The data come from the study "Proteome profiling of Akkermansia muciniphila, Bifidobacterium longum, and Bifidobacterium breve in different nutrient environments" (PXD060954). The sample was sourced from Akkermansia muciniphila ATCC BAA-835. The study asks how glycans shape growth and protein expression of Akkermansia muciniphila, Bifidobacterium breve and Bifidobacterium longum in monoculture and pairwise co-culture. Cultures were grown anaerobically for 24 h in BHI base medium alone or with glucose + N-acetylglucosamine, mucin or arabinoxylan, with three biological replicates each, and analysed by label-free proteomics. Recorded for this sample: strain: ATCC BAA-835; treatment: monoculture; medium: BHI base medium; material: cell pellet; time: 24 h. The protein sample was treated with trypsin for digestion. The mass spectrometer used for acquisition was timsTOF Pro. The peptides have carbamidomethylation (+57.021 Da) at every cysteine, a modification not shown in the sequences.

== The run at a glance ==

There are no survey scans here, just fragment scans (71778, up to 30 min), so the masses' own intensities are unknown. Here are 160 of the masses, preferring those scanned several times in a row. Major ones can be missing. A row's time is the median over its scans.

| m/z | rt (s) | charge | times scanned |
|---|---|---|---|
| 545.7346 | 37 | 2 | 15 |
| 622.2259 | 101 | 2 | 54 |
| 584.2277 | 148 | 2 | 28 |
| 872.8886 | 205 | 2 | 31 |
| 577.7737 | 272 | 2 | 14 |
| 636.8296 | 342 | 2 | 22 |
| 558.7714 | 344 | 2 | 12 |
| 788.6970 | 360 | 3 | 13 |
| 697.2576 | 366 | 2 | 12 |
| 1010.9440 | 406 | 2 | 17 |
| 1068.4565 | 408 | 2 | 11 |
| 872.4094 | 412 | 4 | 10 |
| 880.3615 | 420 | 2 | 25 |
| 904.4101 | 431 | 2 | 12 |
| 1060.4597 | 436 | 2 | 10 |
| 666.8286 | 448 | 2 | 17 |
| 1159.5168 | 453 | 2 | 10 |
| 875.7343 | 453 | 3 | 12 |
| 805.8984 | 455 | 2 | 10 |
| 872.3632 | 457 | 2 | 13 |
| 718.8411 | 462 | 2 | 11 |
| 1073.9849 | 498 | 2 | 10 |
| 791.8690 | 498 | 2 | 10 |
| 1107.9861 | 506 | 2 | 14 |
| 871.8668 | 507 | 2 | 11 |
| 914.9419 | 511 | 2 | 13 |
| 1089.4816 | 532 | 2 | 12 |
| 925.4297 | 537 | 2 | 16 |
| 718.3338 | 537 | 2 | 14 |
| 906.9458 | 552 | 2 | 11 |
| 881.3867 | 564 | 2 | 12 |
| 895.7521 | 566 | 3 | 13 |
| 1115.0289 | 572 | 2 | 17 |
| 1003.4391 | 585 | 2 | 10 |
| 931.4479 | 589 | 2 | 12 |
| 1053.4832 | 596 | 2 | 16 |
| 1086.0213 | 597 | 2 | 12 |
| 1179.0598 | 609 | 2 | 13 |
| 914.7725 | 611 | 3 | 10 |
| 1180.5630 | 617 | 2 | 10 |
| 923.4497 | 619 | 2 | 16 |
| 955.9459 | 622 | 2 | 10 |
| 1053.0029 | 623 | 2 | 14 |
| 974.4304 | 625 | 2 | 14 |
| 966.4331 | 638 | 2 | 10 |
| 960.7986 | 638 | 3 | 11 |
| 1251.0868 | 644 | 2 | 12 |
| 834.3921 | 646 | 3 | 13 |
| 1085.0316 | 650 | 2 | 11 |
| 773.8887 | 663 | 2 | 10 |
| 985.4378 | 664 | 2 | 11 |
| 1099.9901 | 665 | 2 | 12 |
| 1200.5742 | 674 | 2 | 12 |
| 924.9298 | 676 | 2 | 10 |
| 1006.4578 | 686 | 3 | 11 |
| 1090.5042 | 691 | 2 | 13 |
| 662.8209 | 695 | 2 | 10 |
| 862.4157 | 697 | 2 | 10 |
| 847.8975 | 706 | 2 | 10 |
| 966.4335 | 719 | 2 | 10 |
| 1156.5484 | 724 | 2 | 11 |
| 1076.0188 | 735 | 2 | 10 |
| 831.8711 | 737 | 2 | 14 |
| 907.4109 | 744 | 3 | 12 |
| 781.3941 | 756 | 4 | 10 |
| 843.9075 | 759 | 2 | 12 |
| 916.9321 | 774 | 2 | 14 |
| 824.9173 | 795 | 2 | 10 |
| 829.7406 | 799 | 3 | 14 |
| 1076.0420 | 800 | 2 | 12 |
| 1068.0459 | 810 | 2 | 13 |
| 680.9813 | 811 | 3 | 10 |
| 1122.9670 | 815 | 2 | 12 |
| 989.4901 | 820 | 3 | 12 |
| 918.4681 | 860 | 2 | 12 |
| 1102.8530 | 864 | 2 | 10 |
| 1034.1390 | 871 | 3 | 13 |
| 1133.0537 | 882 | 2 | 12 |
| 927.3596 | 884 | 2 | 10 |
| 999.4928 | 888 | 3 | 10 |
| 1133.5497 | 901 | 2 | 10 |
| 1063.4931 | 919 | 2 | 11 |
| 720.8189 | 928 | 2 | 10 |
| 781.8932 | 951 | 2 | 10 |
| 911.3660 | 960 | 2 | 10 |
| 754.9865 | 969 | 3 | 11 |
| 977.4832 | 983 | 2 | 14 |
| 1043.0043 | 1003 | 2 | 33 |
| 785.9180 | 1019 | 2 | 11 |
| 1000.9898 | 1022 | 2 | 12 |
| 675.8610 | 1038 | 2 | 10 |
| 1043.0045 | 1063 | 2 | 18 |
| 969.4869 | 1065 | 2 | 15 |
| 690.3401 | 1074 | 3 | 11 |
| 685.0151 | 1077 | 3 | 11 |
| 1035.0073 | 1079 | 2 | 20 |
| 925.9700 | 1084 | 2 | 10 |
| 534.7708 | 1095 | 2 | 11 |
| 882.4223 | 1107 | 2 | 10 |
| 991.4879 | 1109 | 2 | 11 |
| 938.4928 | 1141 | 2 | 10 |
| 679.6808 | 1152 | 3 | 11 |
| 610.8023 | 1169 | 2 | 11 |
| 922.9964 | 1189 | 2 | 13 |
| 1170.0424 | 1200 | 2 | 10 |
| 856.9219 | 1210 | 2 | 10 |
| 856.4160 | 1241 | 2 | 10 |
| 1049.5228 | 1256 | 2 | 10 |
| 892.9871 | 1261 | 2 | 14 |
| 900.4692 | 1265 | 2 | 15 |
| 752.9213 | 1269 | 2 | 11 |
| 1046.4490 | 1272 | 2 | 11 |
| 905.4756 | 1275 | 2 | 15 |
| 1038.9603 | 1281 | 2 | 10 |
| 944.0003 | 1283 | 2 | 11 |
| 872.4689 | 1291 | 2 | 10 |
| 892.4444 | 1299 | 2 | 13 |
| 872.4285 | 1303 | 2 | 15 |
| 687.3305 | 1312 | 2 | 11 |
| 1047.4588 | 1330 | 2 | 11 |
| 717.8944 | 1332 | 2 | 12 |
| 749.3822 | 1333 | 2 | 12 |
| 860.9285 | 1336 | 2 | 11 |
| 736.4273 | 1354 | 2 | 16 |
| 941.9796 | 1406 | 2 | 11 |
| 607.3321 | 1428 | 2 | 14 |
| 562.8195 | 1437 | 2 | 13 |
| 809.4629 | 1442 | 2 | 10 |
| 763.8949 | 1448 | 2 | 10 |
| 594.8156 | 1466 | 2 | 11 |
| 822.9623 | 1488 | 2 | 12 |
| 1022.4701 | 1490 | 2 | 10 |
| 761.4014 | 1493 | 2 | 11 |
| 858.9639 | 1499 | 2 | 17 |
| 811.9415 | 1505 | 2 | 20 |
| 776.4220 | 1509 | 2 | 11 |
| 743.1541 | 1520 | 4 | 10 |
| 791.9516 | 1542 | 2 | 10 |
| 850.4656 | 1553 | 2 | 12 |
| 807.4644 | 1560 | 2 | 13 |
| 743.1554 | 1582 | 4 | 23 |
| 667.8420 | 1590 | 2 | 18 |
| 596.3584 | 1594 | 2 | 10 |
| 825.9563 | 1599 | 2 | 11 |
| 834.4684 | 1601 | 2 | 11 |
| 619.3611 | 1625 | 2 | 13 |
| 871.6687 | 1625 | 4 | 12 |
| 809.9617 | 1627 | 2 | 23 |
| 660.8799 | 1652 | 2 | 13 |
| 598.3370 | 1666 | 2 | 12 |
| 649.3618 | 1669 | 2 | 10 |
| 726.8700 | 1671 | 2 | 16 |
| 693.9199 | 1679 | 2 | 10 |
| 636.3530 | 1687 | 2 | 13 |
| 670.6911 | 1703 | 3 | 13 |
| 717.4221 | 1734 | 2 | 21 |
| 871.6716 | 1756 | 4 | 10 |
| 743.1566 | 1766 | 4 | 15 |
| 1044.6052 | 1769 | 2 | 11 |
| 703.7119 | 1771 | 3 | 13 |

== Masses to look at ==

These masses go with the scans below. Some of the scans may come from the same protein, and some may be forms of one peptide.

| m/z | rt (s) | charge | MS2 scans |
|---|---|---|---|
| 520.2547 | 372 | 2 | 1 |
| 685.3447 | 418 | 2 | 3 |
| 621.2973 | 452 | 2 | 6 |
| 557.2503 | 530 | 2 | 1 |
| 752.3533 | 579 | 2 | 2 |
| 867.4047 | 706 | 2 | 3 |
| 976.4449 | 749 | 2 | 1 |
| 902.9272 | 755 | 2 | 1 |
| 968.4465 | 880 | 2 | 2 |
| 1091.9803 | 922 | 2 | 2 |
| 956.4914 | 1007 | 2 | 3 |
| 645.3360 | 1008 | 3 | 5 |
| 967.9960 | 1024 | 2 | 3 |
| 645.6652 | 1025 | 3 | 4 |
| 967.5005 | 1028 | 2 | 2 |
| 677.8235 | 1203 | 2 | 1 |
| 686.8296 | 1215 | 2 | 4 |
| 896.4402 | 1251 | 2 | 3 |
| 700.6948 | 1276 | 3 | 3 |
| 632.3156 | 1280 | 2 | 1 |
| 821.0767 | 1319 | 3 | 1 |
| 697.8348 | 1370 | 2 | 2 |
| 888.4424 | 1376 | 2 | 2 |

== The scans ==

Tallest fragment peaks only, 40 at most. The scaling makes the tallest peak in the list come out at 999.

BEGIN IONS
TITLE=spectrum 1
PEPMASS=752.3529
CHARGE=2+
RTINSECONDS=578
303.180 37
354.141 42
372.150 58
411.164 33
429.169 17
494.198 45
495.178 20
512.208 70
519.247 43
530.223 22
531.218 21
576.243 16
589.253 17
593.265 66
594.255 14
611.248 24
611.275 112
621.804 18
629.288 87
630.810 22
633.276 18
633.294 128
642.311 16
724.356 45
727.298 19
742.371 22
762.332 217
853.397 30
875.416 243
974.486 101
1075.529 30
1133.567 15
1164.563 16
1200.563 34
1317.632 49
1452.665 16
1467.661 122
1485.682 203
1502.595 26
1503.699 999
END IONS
Annotated peaks:
precursor 1503.70
y8 875.42
y7 762.33
y6 633.29
b7-18 611.28
y9 974.49
b7 629.29
b6-18 512.21
b4 372.15
y13 1317.63
b8-18 724.36
y5 519.25
b4-18 354.14
y3 303.18
b5-18 411.16
y10 1075.53
b9-18 853.40
b8 742.37
b6 530.22
y12(2+) 630.81
y12-18(2+) 621.80
b5 429.17
Top candidate: EGGQGTVLENSEGAR, 99%

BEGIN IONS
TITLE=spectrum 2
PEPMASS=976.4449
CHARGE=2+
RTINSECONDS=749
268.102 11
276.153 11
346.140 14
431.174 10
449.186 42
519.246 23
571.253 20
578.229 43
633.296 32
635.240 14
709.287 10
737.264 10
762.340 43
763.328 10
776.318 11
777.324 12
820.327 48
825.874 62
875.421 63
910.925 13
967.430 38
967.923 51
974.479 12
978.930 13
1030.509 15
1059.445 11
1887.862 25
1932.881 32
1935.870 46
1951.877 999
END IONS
Compared with scan 1, the neutral mass is about 448.18 Da heavier. The peaks in common include that scan's y5, y6, y7, y8 and y9. Moved by the same mass: scan 1's b4 to 820.33 (b8 here).
Annotated peaks:
precursor 1951.88
y8 875.42
y16(2+) 825.87
precursor-17(2+) 967.92
b8 820.33
b5 578.23
y7 762.34
b4 449.19
precursor-18(2+) 967.43
y6 633.30
y5 519.25
b6-64 571.25
b6 635.24
y18(2+) 910.93
y9 974.48
b11-18 1059.45
b4-18 431.17
Top candidate: MAVM[Oxidation]EGGQGTVLENSEGAR, 95%; M[Oxidation]AVMEGGQGTVLENSEGAR, 5%
Same sequence; the site is what is uncertain.

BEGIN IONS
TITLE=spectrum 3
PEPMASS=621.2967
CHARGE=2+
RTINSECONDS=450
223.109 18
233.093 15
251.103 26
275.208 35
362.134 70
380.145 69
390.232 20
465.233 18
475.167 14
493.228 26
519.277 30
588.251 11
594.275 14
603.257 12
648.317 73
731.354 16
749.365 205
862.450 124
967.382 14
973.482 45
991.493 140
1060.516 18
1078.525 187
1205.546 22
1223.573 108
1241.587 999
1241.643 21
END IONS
Annotated peaks:
precursor 1241.59
y6 749.37
y9 1078.53
y8 991.49
y7 862.45
y5 648.32
b3-18 362.13
b3 380.15
y8-18 973.48
y2 275.21
y4 519.28
b4 493.23
b2 251.10
y3 390.23
a4 465.23
y9-18 1060.52
a2 223.11
y6-18 731.35
b2-18 233.09
b8 967.38
b5 594.28
internal-TEED 475.17
Top candidate: YSELTEEDKK, 99%

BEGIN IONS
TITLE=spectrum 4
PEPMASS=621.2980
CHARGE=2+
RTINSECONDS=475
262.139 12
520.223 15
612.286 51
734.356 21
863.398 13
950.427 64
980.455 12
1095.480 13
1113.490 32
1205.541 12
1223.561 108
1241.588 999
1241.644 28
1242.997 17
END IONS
Annotated peaks:
precursor 1241.59
y8 950.43
precursor-18(2+) 612.29
y9 1113.49
y6 734.36
y4 520.22
b9 1095.48
y7 863.40
b8 980.46
y2 262.14
Top candidate: KYSELTEEDK, 99%

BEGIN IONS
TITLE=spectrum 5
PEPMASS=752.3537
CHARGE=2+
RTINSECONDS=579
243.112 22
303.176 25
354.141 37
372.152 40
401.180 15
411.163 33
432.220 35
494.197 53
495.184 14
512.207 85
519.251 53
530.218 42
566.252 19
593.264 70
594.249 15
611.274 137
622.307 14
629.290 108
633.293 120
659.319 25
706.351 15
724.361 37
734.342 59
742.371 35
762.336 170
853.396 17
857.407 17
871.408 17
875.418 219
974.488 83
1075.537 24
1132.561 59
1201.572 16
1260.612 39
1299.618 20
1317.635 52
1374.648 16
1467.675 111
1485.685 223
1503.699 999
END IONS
Same precursor as scan 1 and at about the same time. Recurring here: scan 1's y3, y5, y6, y7, y8, y9, y10 and y13.
Annotated peaks:
precursor 1503.70
y8 875.42
y7 762.34
b7-18 611.27
y6 633.29
b7 629.29
b6-18 512.21
y9 974.49
y11 1132.56
y5 519.25
y13 1317.64
b6 530.22
b4 372.15
y12 1260.61
b4-18 354.14
b8-18 724.36
b8 742.37
y4 432.22
b5-18 411.16
y3 303.18
y13(2+) 659.32
y10 1075.54
y13-18 1299.62
b9-18 853.40
y8-18 857.41
b9 871.41
y14 1374.65
Top candidate: EGGQGTVLENSEGAR, 99%

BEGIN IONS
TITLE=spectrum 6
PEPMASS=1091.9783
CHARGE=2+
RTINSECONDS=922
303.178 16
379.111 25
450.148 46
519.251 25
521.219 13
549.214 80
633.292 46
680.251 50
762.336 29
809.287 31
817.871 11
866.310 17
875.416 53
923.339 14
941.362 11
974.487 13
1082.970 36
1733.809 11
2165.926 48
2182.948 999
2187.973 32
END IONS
Relative to scan 5, this peptide measures about 679.25 Da heavier. The peaks in common include that scan's y3, y5, y6, y7, y8 and y9.
Annotated peaks:
precursor 2182.95
b5 549.21
y8 875.42
b6 680.25
y6 633.29
b4 450.15
precursor-18(2+) 1082.97
b7 809.29
y7 762.34
y5 519.25
b3 379.11
b8 866.31
y3 303.18
b9 923.34
y9 974.49
a5 521.22
y17 1733.81
y16(2+) 817.87
Top candidate: SCMAVMEGGQGTVLENSEGAR, 99%

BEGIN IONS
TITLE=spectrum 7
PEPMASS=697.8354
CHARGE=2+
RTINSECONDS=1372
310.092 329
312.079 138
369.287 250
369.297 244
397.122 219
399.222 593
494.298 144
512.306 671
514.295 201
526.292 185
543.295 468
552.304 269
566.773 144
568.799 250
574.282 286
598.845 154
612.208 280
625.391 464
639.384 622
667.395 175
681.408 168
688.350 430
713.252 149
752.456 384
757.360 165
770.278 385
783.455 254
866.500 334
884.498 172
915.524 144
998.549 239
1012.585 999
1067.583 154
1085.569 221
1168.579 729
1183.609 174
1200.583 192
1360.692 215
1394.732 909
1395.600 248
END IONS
Annotated peaks:
b5 512.31
internal-LGID 399.22
b6 625.39
y7 770.28
b9-18 866.50
y2 310.09
y5 612.21
b8 783.46
b10 998.55
b11 1085.57
y3 397.12
b9 884.50
b11-18 1067.58
y6 713.25
b5-18 494.30
Top candidate: ILGIDLGTTNSCM, 98%

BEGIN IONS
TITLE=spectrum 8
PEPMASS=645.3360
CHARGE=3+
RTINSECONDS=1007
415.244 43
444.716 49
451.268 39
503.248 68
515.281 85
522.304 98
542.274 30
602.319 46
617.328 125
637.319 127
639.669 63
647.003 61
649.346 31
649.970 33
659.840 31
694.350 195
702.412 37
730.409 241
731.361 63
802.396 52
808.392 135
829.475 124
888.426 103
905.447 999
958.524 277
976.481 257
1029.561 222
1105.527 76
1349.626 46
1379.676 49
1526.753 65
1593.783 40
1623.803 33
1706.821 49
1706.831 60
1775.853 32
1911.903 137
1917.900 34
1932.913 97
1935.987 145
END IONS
Annotated peaks:
y8 905.45
b8 958.52
y9 976.48
b6 730.41
b9 1029.56
y6 694.35
y7 808.39
y5 637.32
b5 617.33
b7 829.48
y8-17 888.43
y4 522.30
b9(2+) 515.28
y10 1105.53
internal-PYEI 503.25
internal-PYEIVE 731.36
precursor-17(3+) 639.67
y15 1706.83
y8-17(2+) 444.72
internal-PYEIV 602.32
b7(2+) 415.24
y3 451.27
a6 702.41
b12(2+) 649.35
Top candidate: KVPYEIVEAPNGDAYIR, 99%

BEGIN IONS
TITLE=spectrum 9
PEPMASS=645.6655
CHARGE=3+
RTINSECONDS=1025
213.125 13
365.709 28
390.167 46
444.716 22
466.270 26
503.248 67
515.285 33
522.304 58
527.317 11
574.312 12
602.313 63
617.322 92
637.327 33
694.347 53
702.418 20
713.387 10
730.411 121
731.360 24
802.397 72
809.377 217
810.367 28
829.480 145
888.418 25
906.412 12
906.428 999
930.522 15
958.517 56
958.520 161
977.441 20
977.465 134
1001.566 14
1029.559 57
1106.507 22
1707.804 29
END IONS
Against scan 8, this peptide measures about 0.99 Da heavier. The peaks in common include scan 8's b6, b7, b8, b9, b9(2+), y4, y5 and y6. Shifted by that mass: that scan's y7 to 809.38, y8 to 906.43, y9 to 977.47, y10 to 1106.51, y15 to 1707.80.
Annotated peaks:
y8 906.43
y7 809.38
b8 958.52
b7 829.48
y9 977.47
b6 730.41
b5 617.32
internal-PYEI 503.25
internal-PYEIV 602.31
y4 522.30
b9 1029.56
y6 694.35
internal-PYE 390.17
b9(2+) 515.29
y5 637.33
y15 1707.80
b6(2+) 365.71
y8-18 888.42
internal-PYEIVE 731.36
y8-18(2+) 444.72
y10 1106.51
a6 702.42
a8 930.52
a9 1001.57
b6-17 713.39
Top candidate: KVPYEIVEAPN[Deamidated]GDAYIR, 99%

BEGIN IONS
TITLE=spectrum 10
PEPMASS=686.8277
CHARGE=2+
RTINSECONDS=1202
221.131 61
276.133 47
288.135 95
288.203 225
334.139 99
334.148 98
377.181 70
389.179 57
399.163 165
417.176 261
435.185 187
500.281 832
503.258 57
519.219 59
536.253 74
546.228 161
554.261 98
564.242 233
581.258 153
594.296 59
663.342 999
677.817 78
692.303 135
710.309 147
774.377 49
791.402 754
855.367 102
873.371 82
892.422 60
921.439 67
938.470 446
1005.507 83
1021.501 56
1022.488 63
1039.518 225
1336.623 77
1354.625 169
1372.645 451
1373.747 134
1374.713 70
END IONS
Annotated peaks:
y5 663.34
y4 500.28
y6 791.40
precursor 1372.65
y7 938.47
b4-18 417.18
b5-18 564.24
y8 1039.52
y2 288.20
b4 435.19
b6 710.31
b6-18 692.30
b7-18 855.37
b3 334.14
b7 873.37
precursor-18(2+) 677.82
internal-TFQ 377.18
y7-17 921.44
y8-17 1022.49
internal-QYP 389.18
y8-18 1021.50
y6-17 774.38
internal-FQ 276.13
Top candidate: EGFTFQYPDIR, 99%

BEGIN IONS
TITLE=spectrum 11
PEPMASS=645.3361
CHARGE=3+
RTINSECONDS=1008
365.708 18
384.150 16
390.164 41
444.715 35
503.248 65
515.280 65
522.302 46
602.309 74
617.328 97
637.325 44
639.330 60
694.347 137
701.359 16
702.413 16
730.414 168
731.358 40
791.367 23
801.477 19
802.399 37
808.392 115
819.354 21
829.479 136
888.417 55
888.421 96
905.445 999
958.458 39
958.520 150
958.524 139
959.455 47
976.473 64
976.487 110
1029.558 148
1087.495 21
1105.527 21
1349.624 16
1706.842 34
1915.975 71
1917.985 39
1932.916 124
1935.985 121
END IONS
The same precursor as scan 8 and at about the same time. Shared peaks include that scan's y4, y5, y6, y7, y8, y9, y10 and y15.
Annotated peaks:
y8 905.45
b6 730.41
b9 1029.56
b8 958.52
y6 694.35
b7 829.48
y7 808.39
y9 976.49
b5 617.33
y8-17 888.42
b9(2+) 515.28
internal-PYEI 503.25
precursor-18(3+) 639.33
y9-17 959.46
y4 522.30
y5 637.33
internal-PYE 390.16
internal-PYEIVE 731.36
y9-18 958.46
y8-17(2+) 444.72
y15 1706.84
y7-17 791.37
y10 1105.53
b6(2+) 365.71
internal-PNGD 384.15
a6 702.41
Top candidate: KVPYEIVEAPNGDAYIR, 99%

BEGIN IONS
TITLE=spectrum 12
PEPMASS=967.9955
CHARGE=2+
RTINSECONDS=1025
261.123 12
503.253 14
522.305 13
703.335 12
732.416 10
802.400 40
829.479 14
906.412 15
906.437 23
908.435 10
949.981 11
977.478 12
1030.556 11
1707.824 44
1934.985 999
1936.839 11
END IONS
The same neutral mass as scan 9, in a different charge state and at about the same time. The peaks in common include that scan's b7, y4, y8, y9 and y15.
Annotated peaks:
precursor 1934.99
y15 1707.82
y8 906.44
b7 829.48
y4 522.31
y9 977.48
Top candidate: KVPYEIVEAPN[Deamidated]GDAYIR, 80%

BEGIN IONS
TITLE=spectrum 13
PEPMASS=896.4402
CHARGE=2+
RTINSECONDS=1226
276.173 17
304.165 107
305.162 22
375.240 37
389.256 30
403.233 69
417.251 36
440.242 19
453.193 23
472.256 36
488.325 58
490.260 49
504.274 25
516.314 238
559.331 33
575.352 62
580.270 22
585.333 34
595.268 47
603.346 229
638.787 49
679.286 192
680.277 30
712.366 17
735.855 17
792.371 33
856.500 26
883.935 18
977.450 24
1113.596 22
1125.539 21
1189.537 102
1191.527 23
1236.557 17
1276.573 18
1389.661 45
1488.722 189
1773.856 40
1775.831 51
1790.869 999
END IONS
Annotated peaks:
b5 516.31
b6 603.35
y5 679.29
y14 1488.72
b3 304.17
y11 1189.54
b4 403.23
a6 575.35
a5 488.33
y12(2+) 638.79
y11(2+) 595.27
y13 1389.66
a4 375.24
b6-18 585.33
y6 792.37
y9 977.45
y3 453.19
b12 1113.60
y11-64 1125.54
y12 1276.57
y14-18(2+) 735.86
a3 276.17
Top candidate: FGVVLSPDGGALPEMM[Oxidation]R, 50%; FGVVLSPDGGALPEM[Oxidation]MR, 45%
Same sequence; the site is what is uncertain.

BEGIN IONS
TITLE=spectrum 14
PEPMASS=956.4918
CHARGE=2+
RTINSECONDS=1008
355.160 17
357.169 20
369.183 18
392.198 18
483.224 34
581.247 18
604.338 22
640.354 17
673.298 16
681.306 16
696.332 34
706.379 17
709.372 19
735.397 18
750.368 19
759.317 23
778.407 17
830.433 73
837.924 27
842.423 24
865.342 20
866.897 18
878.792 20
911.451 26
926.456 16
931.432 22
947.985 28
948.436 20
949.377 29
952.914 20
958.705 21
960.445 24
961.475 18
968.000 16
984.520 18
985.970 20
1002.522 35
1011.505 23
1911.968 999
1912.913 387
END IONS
Annotated peaks:
precursor 1911.97
y7 830.43
y9 1002.52
b5-18 483.22
precursor-17(2+) 947.99
b10 1011.51
y5 604.34
b6-17 581.25
y9-18 984.52
y15(2+) 778.41
y13(2+) 706.38
Top candidate: QDISGPVNVTAPELTTNR, 90%

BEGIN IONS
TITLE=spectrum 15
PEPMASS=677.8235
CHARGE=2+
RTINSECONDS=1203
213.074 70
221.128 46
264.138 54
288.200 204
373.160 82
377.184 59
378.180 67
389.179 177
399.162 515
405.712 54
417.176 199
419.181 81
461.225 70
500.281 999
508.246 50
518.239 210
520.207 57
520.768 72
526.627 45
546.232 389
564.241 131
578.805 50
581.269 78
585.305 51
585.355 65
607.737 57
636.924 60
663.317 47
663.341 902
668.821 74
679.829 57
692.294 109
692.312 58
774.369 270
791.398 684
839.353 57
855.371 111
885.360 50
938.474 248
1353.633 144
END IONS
Relative to scan 10, the neutral mass is about 18.01 Da lighter. The peaks in common include scan 10's y2, y4, y5, y6 and y7. Shifted by that mass: that scan's b4 to 417.18, b6 to 692.31, b7 to 855.37.
Annotated peaks:
y4 500.28
y5 663.34
y6 791.40
b4-18 399.16
b5-18 546.23
y6-17 774.37
y7 938.47
y2 288.20
b4 417.18
a4 389.18
b5 564.24
b7 855.37
precursor-18(2+) 668.82
y7-17(2+) 461.23
internal-TFQ 377.18
b6 692.31
Top candidate: [Glu->pyro-Glu]-EGFTFQYPDIR, 75%

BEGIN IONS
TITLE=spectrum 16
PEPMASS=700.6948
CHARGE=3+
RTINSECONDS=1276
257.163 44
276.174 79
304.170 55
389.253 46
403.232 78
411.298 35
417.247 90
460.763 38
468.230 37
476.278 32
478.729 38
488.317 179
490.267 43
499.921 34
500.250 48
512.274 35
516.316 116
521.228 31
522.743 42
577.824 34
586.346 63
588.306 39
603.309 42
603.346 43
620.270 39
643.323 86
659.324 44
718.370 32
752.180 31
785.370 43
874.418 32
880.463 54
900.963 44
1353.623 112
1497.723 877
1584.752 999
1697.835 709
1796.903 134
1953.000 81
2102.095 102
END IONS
Annotated peaks:
y15 1584.75
y14 1497.72
y16 1697.84
a5 488.32
y17 1796.90
b5 516.32
y12(2+) 643.32
y19 1953.00
b4 403.23
b6 603.35
Top candidate: FGVVLSPDGGALPEMMRPAR, 90%

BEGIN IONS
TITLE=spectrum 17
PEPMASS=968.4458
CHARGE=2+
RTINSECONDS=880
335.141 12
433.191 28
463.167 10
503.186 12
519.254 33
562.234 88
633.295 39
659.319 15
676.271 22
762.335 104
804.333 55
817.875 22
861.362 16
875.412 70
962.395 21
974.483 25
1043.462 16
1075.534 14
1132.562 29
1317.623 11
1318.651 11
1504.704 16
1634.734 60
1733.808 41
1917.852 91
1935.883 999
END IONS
Compared with scan 2, this peptide measures about 16.00 Da lighter. Shared peaks include that scan's y5, y6, y7, y8 and y9. Moved by the same mass, divided by the ion's charge: scan 2's b4 to 433.19, b5 to 562.23, b8 to 804.33, y16(2+) to 817.88.
Annotated peaks:
precursor 1935.88
y7 762.34
b5 562.23
y8 875.41
y16 1634.73
b8 804.33
y17 1733.81
y6 633.30
y5 519.25
y11 1132.56
b4 433.19
y9 974.48
y16(2+) 817.88
b7 676.27
b10 962.40
b11-18 1043.46
b9 861.36
y13(2+) 659.32
y10 1075.53
y13 1317.62
Top candidate: MAVMEGGQGTVLENSEGAR, 99%

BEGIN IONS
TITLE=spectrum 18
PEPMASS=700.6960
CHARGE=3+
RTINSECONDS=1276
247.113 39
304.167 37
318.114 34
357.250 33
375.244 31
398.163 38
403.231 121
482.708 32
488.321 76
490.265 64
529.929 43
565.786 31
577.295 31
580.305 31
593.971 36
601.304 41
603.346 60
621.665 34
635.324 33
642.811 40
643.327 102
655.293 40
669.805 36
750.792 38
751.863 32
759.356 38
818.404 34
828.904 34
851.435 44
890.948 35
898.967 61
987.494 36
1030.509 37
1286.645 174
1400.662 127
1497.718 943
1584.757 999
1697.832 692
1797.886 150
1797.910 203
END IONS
Same precursor as scan 16 and at about the same time. Recurring here: that scan's b4, b6, y12(2+), y14, y15 and y16.
Annotated peaks:
y15 1584.76
y14 1497.72
y16 1697.83
y13 1400.66
b4 403.23
y12(2+) 643.33
y17(2+) 898.97
b6 603.35
internal-PDGGA 398.16
b3 304.17
y8 987.49
y10-18(2+) 577.30
Top candidate: FGVVLSPDGGALPEMMRPAR, 90%

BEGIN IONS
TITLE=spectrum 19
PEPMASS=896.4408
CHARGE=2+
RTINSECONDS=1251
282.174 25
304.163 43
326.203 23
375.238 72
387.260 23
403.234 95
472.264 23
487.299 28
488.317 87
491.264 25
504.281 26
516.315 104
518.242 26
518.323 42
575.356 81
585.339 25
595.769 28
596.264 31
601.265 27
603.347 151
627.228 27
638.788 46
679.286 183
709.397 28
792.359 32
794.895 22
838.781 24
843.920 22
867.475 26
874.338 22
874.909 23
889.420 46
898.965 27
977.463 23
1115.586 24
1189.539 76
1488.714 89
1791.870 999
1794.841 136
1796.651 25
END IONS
Annotated peaks:
precursor 1791.87
y5 679.29
b6 603.35
b5 516.32
b4 403.23
y14 1488.71
a6 575.36
y11 1189.54
a4 375.24
y12(2+) 638.79
b3 304.16
y6 792.36
b6-18 585.34
y9 977.46
Top candidate: FGVVLSPDGGALPEM[Oxidation]MR, 45%; FGVVLSPDGGALPEMM[Oxidation]R, 40%
Same sequence; the site is what is uncertain.

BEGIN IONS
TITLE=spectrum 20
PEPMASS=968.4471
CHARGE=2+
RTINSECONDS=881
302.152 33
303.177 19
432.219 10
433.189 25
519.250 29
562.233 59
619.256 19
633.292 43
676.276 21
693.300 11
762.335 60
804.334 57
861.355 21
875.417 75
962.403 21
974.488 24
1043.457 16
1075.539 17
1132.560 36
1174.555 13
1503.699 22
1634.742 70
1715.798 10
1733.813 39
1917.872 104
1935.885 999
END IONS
The same precursor as scan 17 and at about the same time. Shared peaks include that scan's y6, y7, y8, y9, y10, y11, y16 and y17.
Annotated peaks:
precursor 1935.89
y8 875.42
y16 1634.74
y7 762.34
b5 562.23
b8 804.33
y6 633.29
y17 1733.81
y11 1132.56
b3 302.15
y5 519.25
b4 433.19
y9 974.49
y15 1503.70
b10 962.40
b7 676.28
b9 861.36
b6 619.26
y3 303.18
y10 1075.54
b11-18 1043.46
b12 1174.56
y17-18 1715.80
y4 432.22
Top candidate: MAVMEGGQGTVLENSEGAR, 99%

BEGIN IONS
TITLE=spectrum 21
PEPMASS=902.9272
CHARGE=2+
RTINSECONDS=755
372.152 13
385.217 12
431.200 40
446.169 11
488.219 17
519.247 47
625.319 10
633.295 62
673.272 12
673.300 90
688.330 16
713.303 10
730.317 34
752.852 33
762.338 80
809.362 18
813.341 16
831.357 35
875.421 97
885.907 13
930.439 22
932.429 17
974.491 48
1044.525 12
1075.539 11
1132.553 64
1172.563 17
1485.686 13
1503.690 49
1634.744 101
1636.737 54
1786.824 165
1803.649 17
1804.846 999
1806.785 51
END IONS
Relative to scan 17, this peptide measures about 131.04 Da lighter. Recurring here: that scan's y5, y6, y7, y8, y9, y10, y11 and y16. Shifted by that mass: scan 17's b5 to 431.20 (b4 here), b8 to 673.30 (b7 here), b9 to 730.32 (b8 here), b10 to 831.36 (b9 here).
Annotated peaks:
precursor 1804.85
y16 1634.74
y8 875.42
b7 673.30
y7 762.34
y11 1132.55
y6 633.30
y15 1503.69
y9 974.49
y5 519.25
b4 431.20
b9 831.36
b8 730.32
b10 930.44
y16-17(2+) 809.36
b5 488.22
b12 1172.56
internal-EGGQ 372.15
y15-18 1485.69
y10 1075.54
b8-17 713.30
Top candidate: AVMEGGQGTVLENSEGAR, 99%

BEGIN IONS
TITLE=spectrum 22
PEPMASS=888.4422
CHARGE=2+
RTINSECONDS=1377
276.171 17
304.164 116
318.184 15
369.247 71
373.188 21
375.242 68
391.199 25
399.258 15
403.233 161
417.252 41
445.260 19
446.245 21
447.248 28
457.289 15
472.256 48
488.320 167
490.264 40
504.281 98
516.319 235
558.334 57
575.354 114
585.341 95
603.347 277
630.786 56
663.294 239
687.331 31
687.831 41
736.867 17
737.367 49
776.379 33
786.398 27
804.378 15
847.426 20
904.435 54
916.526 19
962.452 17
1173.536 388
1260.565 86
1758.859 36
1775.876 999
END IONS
Relative to scan 16, this peptide measures about 324.19 Da lighter. Recurring here: scan 16's b4, b5 and b6. Moved by the same mass: scan 16's y14 to 1173.54 (y11 here), y15 to 1260.57 (y12 here).
Annotated peaks:
precursor 1775.88
y11 1173.54
b6 603.35
y5 663.29
b5 516.32
a5 488.32
b4 403.23
b3 304.16
a6 575.35
b6-18 585.34
y12 1260.57
internal-GVVL 369.25
y12(2+) 630.79
y8 904.44
y13(2+) iso1 687.83
y6 776.38
y13(2+) 687.33
y15(2+) 786.40
y14(2+) 736.87
a3 276.17
internal-VVLS 399.26
Top candidate: FGVVLSPDGGALPEMMR, 99%

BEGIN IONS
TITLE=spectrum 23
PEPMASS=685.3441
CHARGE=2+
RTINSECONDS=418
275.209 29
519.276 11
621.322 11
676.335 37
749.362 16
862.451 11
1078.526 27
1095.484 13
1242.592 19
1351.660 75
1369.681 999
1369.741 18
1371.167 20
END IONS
Compared with scan 4, the neutral mass is about 128.09 Da heavier. The peaks in common include scan 4's b9. Moved by the same mass: scan 4's y6 to 862.45 (y7 here), y8 to 1078.53 (y9 here).
Annotated peaks:
precursor 1369.68
precursor-18(2+) 676.34
y2 275.21
y9 1078.53
y6 749.36
b9 1095.48
y4 519.28
y7 862.45
b5 621.32
Top candidate: KYSELTEEDKK, 90%

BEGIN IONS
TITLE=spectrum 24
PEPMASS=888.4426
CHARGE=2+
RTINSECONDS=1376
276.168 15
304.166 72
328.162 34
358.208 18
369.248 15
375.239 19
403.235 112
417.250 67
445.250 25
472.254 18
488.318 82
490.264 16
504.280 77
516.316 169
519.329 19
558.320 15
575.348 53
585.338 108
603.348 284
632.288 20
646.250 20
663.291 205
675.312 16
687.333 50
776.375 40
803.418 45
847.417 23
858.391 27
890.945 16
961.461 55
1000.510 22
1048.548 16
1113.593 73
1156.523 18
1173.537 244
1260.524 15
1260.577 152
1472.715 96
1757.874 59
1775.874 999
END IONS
The same precursor as scan 22 and at about the same time. The peaks in common include scan 22's b4, b5, b6, y5, y6, y11, y12 and y13(2+).
Annotated peaks:
precursor 1775.87
b6 603.35
y11 1173.54
y5 663.29
b5 516.32
y12 1260.58
b4 403.24
b6-18 585.34
y14 1472.72
b12 1113.59
b3 304.17
y9 961.46
y13(2+) 687.33
y6 776.38
y7 847.42
b11 1000.51
a4 375.24
y11-17 1156.52
a3 276.17
internal-GVVL 369.25
Top candidate: FGVVLSPDGGALPEMMR, 99%

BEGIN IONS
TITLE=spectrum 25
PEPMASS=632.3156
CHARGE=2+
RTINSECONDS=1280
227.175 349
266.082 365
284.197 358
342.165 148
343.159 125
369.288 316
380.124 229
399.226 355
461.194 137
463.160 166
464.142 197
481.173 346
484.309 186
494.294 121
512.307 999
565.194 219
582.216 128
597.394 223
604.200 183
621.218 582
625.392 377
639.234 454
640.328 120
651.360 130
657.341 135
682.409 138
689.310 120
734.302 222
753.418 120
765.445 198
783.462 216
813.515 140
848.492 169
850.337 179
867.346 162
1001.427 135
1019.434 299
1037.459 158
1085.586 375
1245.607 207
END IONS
Against scan 7, this peptide measures about 131.04 Da lighter. Shared peaks include scan 7's b5, b6, b8 and b11. Shifted by that mass: that scan's y3 to 266.08 (y2 here), y5 to 481.17 (y4 here), y6 to 582.22 (y5 here), y7 to 639.23 (y6 here).
Annotated peaks:
b5 512.31
y6 639.23
b6 625.39
b11 1085.59
y2 266.08
b3 284.20
internal-LGID 399.23
b2 227.18
y4 481.17
y10-18 1019.43
y3 380.12
a6 597.39
y5-17 565.19
b8 783.46
b8-18 765.45
y4-17 464.14
a5 484.31
y4-18 463.16
y8 867.35
y10 1037.46
b7 682.41
y5 582.22
b5-18 494.29
Top candidate: ILGIDLGTTNSC, 99%

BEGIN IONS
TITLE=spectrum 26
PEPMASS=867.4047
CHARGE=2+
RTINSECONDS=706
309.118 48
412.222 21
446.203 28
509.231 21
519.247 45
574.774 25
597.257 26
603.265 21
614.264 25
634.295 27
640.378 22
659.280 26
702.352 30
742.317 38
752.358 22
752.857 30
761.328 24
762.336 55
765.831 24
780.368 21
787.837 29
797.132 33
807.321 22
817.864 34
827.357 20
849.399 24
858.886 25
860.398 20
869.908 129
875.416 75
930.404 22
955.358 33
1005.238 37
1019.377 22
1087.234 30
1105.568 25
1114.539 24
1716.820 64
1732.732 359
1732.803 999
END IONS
Against scan 21, the neutral mass is about 71.04 Da lighter. Recurring here: scan 21's y5, y7 and y8. Moved by the same mass: scan 21's b8 to 659.28 (b7 here).
Annotated peaks:
y8 875.42
y7 762.34
y5 519.25
b8-18 742.32
y16(2+) 817.86
y15(2+) iso1 752.86
b7 659.28
precursor-17(2+) 858.89
y11-18 1114.54
y15(2+) 752.36
Top candidate: VMEGGQGTVLENSEGAR, 90%

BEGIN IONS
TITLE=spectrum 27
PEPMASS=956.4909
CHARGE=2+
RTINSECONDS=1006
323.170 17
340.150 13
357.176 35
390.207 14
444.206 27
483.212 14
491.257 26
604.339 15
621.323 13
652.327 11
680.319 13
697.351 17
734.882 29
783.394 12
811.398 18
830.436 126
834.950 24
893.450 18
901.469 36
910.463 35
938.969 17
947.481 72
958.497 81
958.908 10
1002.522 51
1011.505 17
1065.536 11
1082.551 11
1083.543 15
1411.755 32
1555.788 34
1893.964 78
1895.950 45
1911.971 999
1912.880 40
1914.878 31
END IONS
Same precursor as scan 14 and at about the same time. Recurring here: that scan's b10, y5, y7 and y9.
Annotated peaks:
precursor 1911.97
y7 830.44
precursor-18(2+) 947.48
y9 1002.52
y8 901.47
b9 910.46
b3 357.18
y15 1555.79
y13 1411.76
y14(2+) 734.88
b4 444.21
y4 491.26
y16(2+) 834.95
b9-17 893.45
b8 811.40
b10 1011.51
b7 697.35
y5 604.34
y3 390.21
b5-18 483.21
b7-17 680.32
b3-17 340.15
a8 783.39
b11 1082.55
b11-17 1065.54
Top candidate: QDISGPVNVTAPELTTNR, 99%

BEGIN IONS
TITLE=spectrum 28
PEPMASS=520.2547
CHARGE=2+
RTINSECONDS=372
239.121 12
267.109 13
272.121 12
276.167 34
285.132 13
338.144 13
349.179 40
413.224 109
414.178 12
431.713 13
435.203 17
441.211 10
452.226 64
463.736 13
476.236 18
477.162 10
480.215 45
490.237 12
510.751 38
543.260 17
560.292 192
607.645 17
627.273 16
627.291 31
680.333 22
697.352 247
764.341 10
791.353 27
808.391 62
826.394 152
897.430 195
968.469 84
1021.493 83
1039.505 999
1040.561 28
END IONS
Annotated peaks:
precursor 1039.51
y5 697.35
y7 897.43
y4 560.29
y6 826.39
y3 413.22
y8 968.47
a5 452.23
y6-18 808.39
b5 480.22
y5(2+) 349.18
y2 276.17
b6 627.29
y4-17 543.26
internal-HF 285.13
internal-AEH 338.14
internal-EH 267.11
internal-AAE 272.12
internal-EHF 414.18
b7 764.34
Top candidate: AAAEHFHTR, 99%

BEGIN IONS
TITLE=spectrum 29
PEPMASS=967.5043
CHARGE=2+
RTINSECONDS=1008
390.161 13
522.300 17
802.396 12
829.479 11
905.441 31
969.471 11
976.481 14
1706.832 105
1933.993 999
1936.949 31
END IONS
The same neutral mass as scan 11, in a different charge state and at about the same time. Recurring here: that scan's b7, y4, y8, y9 and y15.
Annotated peaks:
precursor 1933.99
y15 1706.83
y8 905.44
y4 522.30
y9 976.48
b7 829.48
Top candidate: KVPYEIVEAPNGDAYIR, 90%

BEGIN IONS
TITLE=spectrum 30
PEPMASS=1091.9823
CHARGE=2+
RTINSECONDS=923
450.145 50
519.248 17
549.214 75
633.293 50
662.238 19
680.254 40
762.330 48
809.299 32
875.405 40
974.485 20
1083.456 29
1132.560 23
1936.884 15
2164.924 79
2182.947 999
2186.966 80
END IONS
The same precursor as scan 6 and at about the same time. Shared peaks include scan 6's b5, b6, b7, y5, y6, y7, y8 and y9.
Annotated peaks:
precursor 2182.95
b5 549.21
b4 450.15
y6 633.29
y7 762.33
b6 680.25
y8 875.41
b7 809.30
precursor-17(2+) 1083.46
y11 1132.56
y9 974.49
b6-18 662.24
y5 519.25
Top candidate: SCMAVMEGGQGTVLENSEGAR, 99%

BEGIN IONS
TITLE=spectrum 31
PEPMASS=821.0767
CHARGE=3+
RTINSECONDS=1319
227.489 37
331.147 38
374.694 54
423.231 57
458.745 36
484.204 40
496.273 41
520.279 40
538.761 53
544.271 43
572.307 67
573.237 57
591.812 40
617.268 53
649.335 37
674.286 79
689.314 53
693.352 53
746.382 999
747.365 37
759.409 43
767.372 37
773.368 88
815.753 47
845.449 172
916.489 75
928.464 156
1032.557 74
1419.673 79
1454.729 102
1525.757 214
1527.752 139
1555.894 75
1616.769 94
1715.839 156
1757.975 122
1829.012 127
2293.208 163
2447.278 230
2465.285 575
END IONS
Annotated peaks:
y6 746.38
y7 845.45
b17 1715.84
b16 1616.77
y13 1419.67
y8 916.49
y7(2+) 423.23
y9(2+) 538.76
b5 544.27
y5 649.34
y8(2+) 458.75
Top candidate: LLMGEASQVITGGQCAVPETLMR, 90%

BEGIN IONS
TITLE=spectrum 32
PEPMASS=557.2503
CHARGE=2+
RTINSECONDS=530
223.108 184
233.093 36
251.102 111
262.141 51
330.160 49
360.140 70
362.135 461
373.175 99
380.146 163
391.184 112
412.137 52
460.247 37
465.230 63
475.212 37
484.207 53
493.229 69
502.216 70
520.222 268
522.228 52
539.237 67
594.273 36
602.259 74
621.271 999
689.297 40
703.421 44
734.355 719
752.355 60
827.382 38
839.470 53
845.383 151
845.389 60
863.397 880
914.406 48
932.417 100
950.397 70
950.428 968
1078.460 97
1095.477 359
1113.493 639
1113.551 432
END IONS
Relative to scan 3, this peptide measures about 128.09 Da lighter. The peaks in common include that scan's b2, b3, b4 and b5. Shifted by that mass: scan 3's y3 to 262.14 (y2 here), y4 to 391.18 (y3 here), y5 to 520.22 (y4 here), y6 to 621.27 (y5 here), y7 to 734.36 (y6 here).
Annotated peaks:
y5 621.27
y8 950.43
y7 863.40
y6 734.36
precursor 1113.49
b3-18 362.14
y4 520.22
a2 223.11
b3 380.15
y3 391.18
b2 251.10
y8-18 932.42
y3-18 373.18
y4-18 502.22
internal-TEE 360.14
b4 493.23
a4 465.23
y7-18 845.39
y2 262.14
b4-18 475.21
b2-18 233.09
b5 594.27
Top candidate: YSELTEEDK, 99%

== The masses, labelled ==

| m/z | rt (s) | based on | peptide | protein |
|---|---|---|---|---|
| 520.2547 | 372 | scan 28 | AAAEHFHTR | TIGR01777 family protein (B2URB6) |
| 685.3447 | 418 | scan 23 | KYSELTEEDKK | dnaK |
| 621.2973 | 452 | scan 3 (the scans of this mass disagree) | YSELTEEDKK | dnaK |
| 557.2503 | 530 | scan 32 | YSELTEEDK | dnaK |
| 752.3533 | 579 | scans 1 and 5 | EGGQGTVLENSEGAR | dnaK |
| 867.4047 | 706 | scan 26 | VMEGGQGTVLENSEGAR | dnaK |
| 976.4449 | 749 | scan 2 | MAVM[Oxidation]EGGQGTVLENSEGAR (site uncertain) | dnaK |
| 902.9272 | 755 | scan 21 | AVMEGGQGTVLENSEGAR | dnaK |
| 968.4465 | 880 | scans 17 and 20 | MAVMEGGQGTVLENSEGAR | dnaK |
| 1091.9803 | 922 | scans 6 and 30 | SCMAVMEGGQGTVLENSEGAR | dnaK |
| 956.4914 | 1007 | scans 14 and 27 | QDISGPVNVTAPELTTNR | TIGR01777 family protein (B2URB6) |
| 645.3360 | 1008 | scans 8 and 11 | KVPYEIVEAPNGDAYIR | dnaK |
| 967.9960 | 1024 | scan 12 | KVPYEIVEAPN[Deamidated]GDAYIR (uncertain) | dnaK, if the peptide is right |
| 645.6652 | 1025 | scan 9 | KVPYEIVEAPN[Deamidated]GDAYIR | dnaK |
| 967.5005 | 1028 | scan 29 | KVPYEIVEAPNGDAYIR | dnaK |
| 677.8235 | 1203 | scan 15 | [Glu->pyro-Glu]-EGFTFQYPDIR (uncertain) | TIGR01777 family protein (B2URB6), if the peptide is right |
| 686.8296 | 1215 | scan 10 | EGFTFQYPDIR | TIGR01777 family protein (B2URB6) |
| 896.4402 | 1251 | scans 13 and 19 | FGVVLSPDGGALPEMM[Oxidation]R (site uncertain) | TIGR01777 family protein (B2URB6) |
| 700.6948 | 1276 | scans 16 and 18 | FGVVLSPDGGALPEMMRPAR | TIGR01777 family protein (B2URB6) |
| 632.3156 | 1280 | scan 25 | ILGIDLGTTNSC | dnaK |
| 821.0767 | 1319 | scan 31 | LLMGEASQVITGGQCAVPETLMR | TIGR01777 family protein (B2URB6) |
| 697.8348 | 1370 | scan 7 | ILGIDLGTTNSCM | dnaK |
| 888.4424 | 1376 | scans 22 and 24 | FGVVLSPDGGALPEMMR | TIGR01777 family protein (B2URB6) |

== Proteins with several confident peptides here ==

- Scans 1, 2, 3, 4, 5, 6, 7, 8, 9, 11, 17, 20, 21, 23, 25, 26, 29, 30 and 32: 12 peptides of Chaperone protein DnaK (dnaK, B2UKV6). These scans cover residues 4-34 and 76-102 of its 642 residues. Scan 12 may belong here too.
- Scans 10, 13, 14, 16, 18, 19, 22, 24, 27, 28 and 31: 6 peptides of TIGR01777 family protein (Amuc_1176, B2URB6). These scans cover residues 151-170, 203-220, 225-233 and 245-278 of its 289 residues. Scan 15 may belong here too.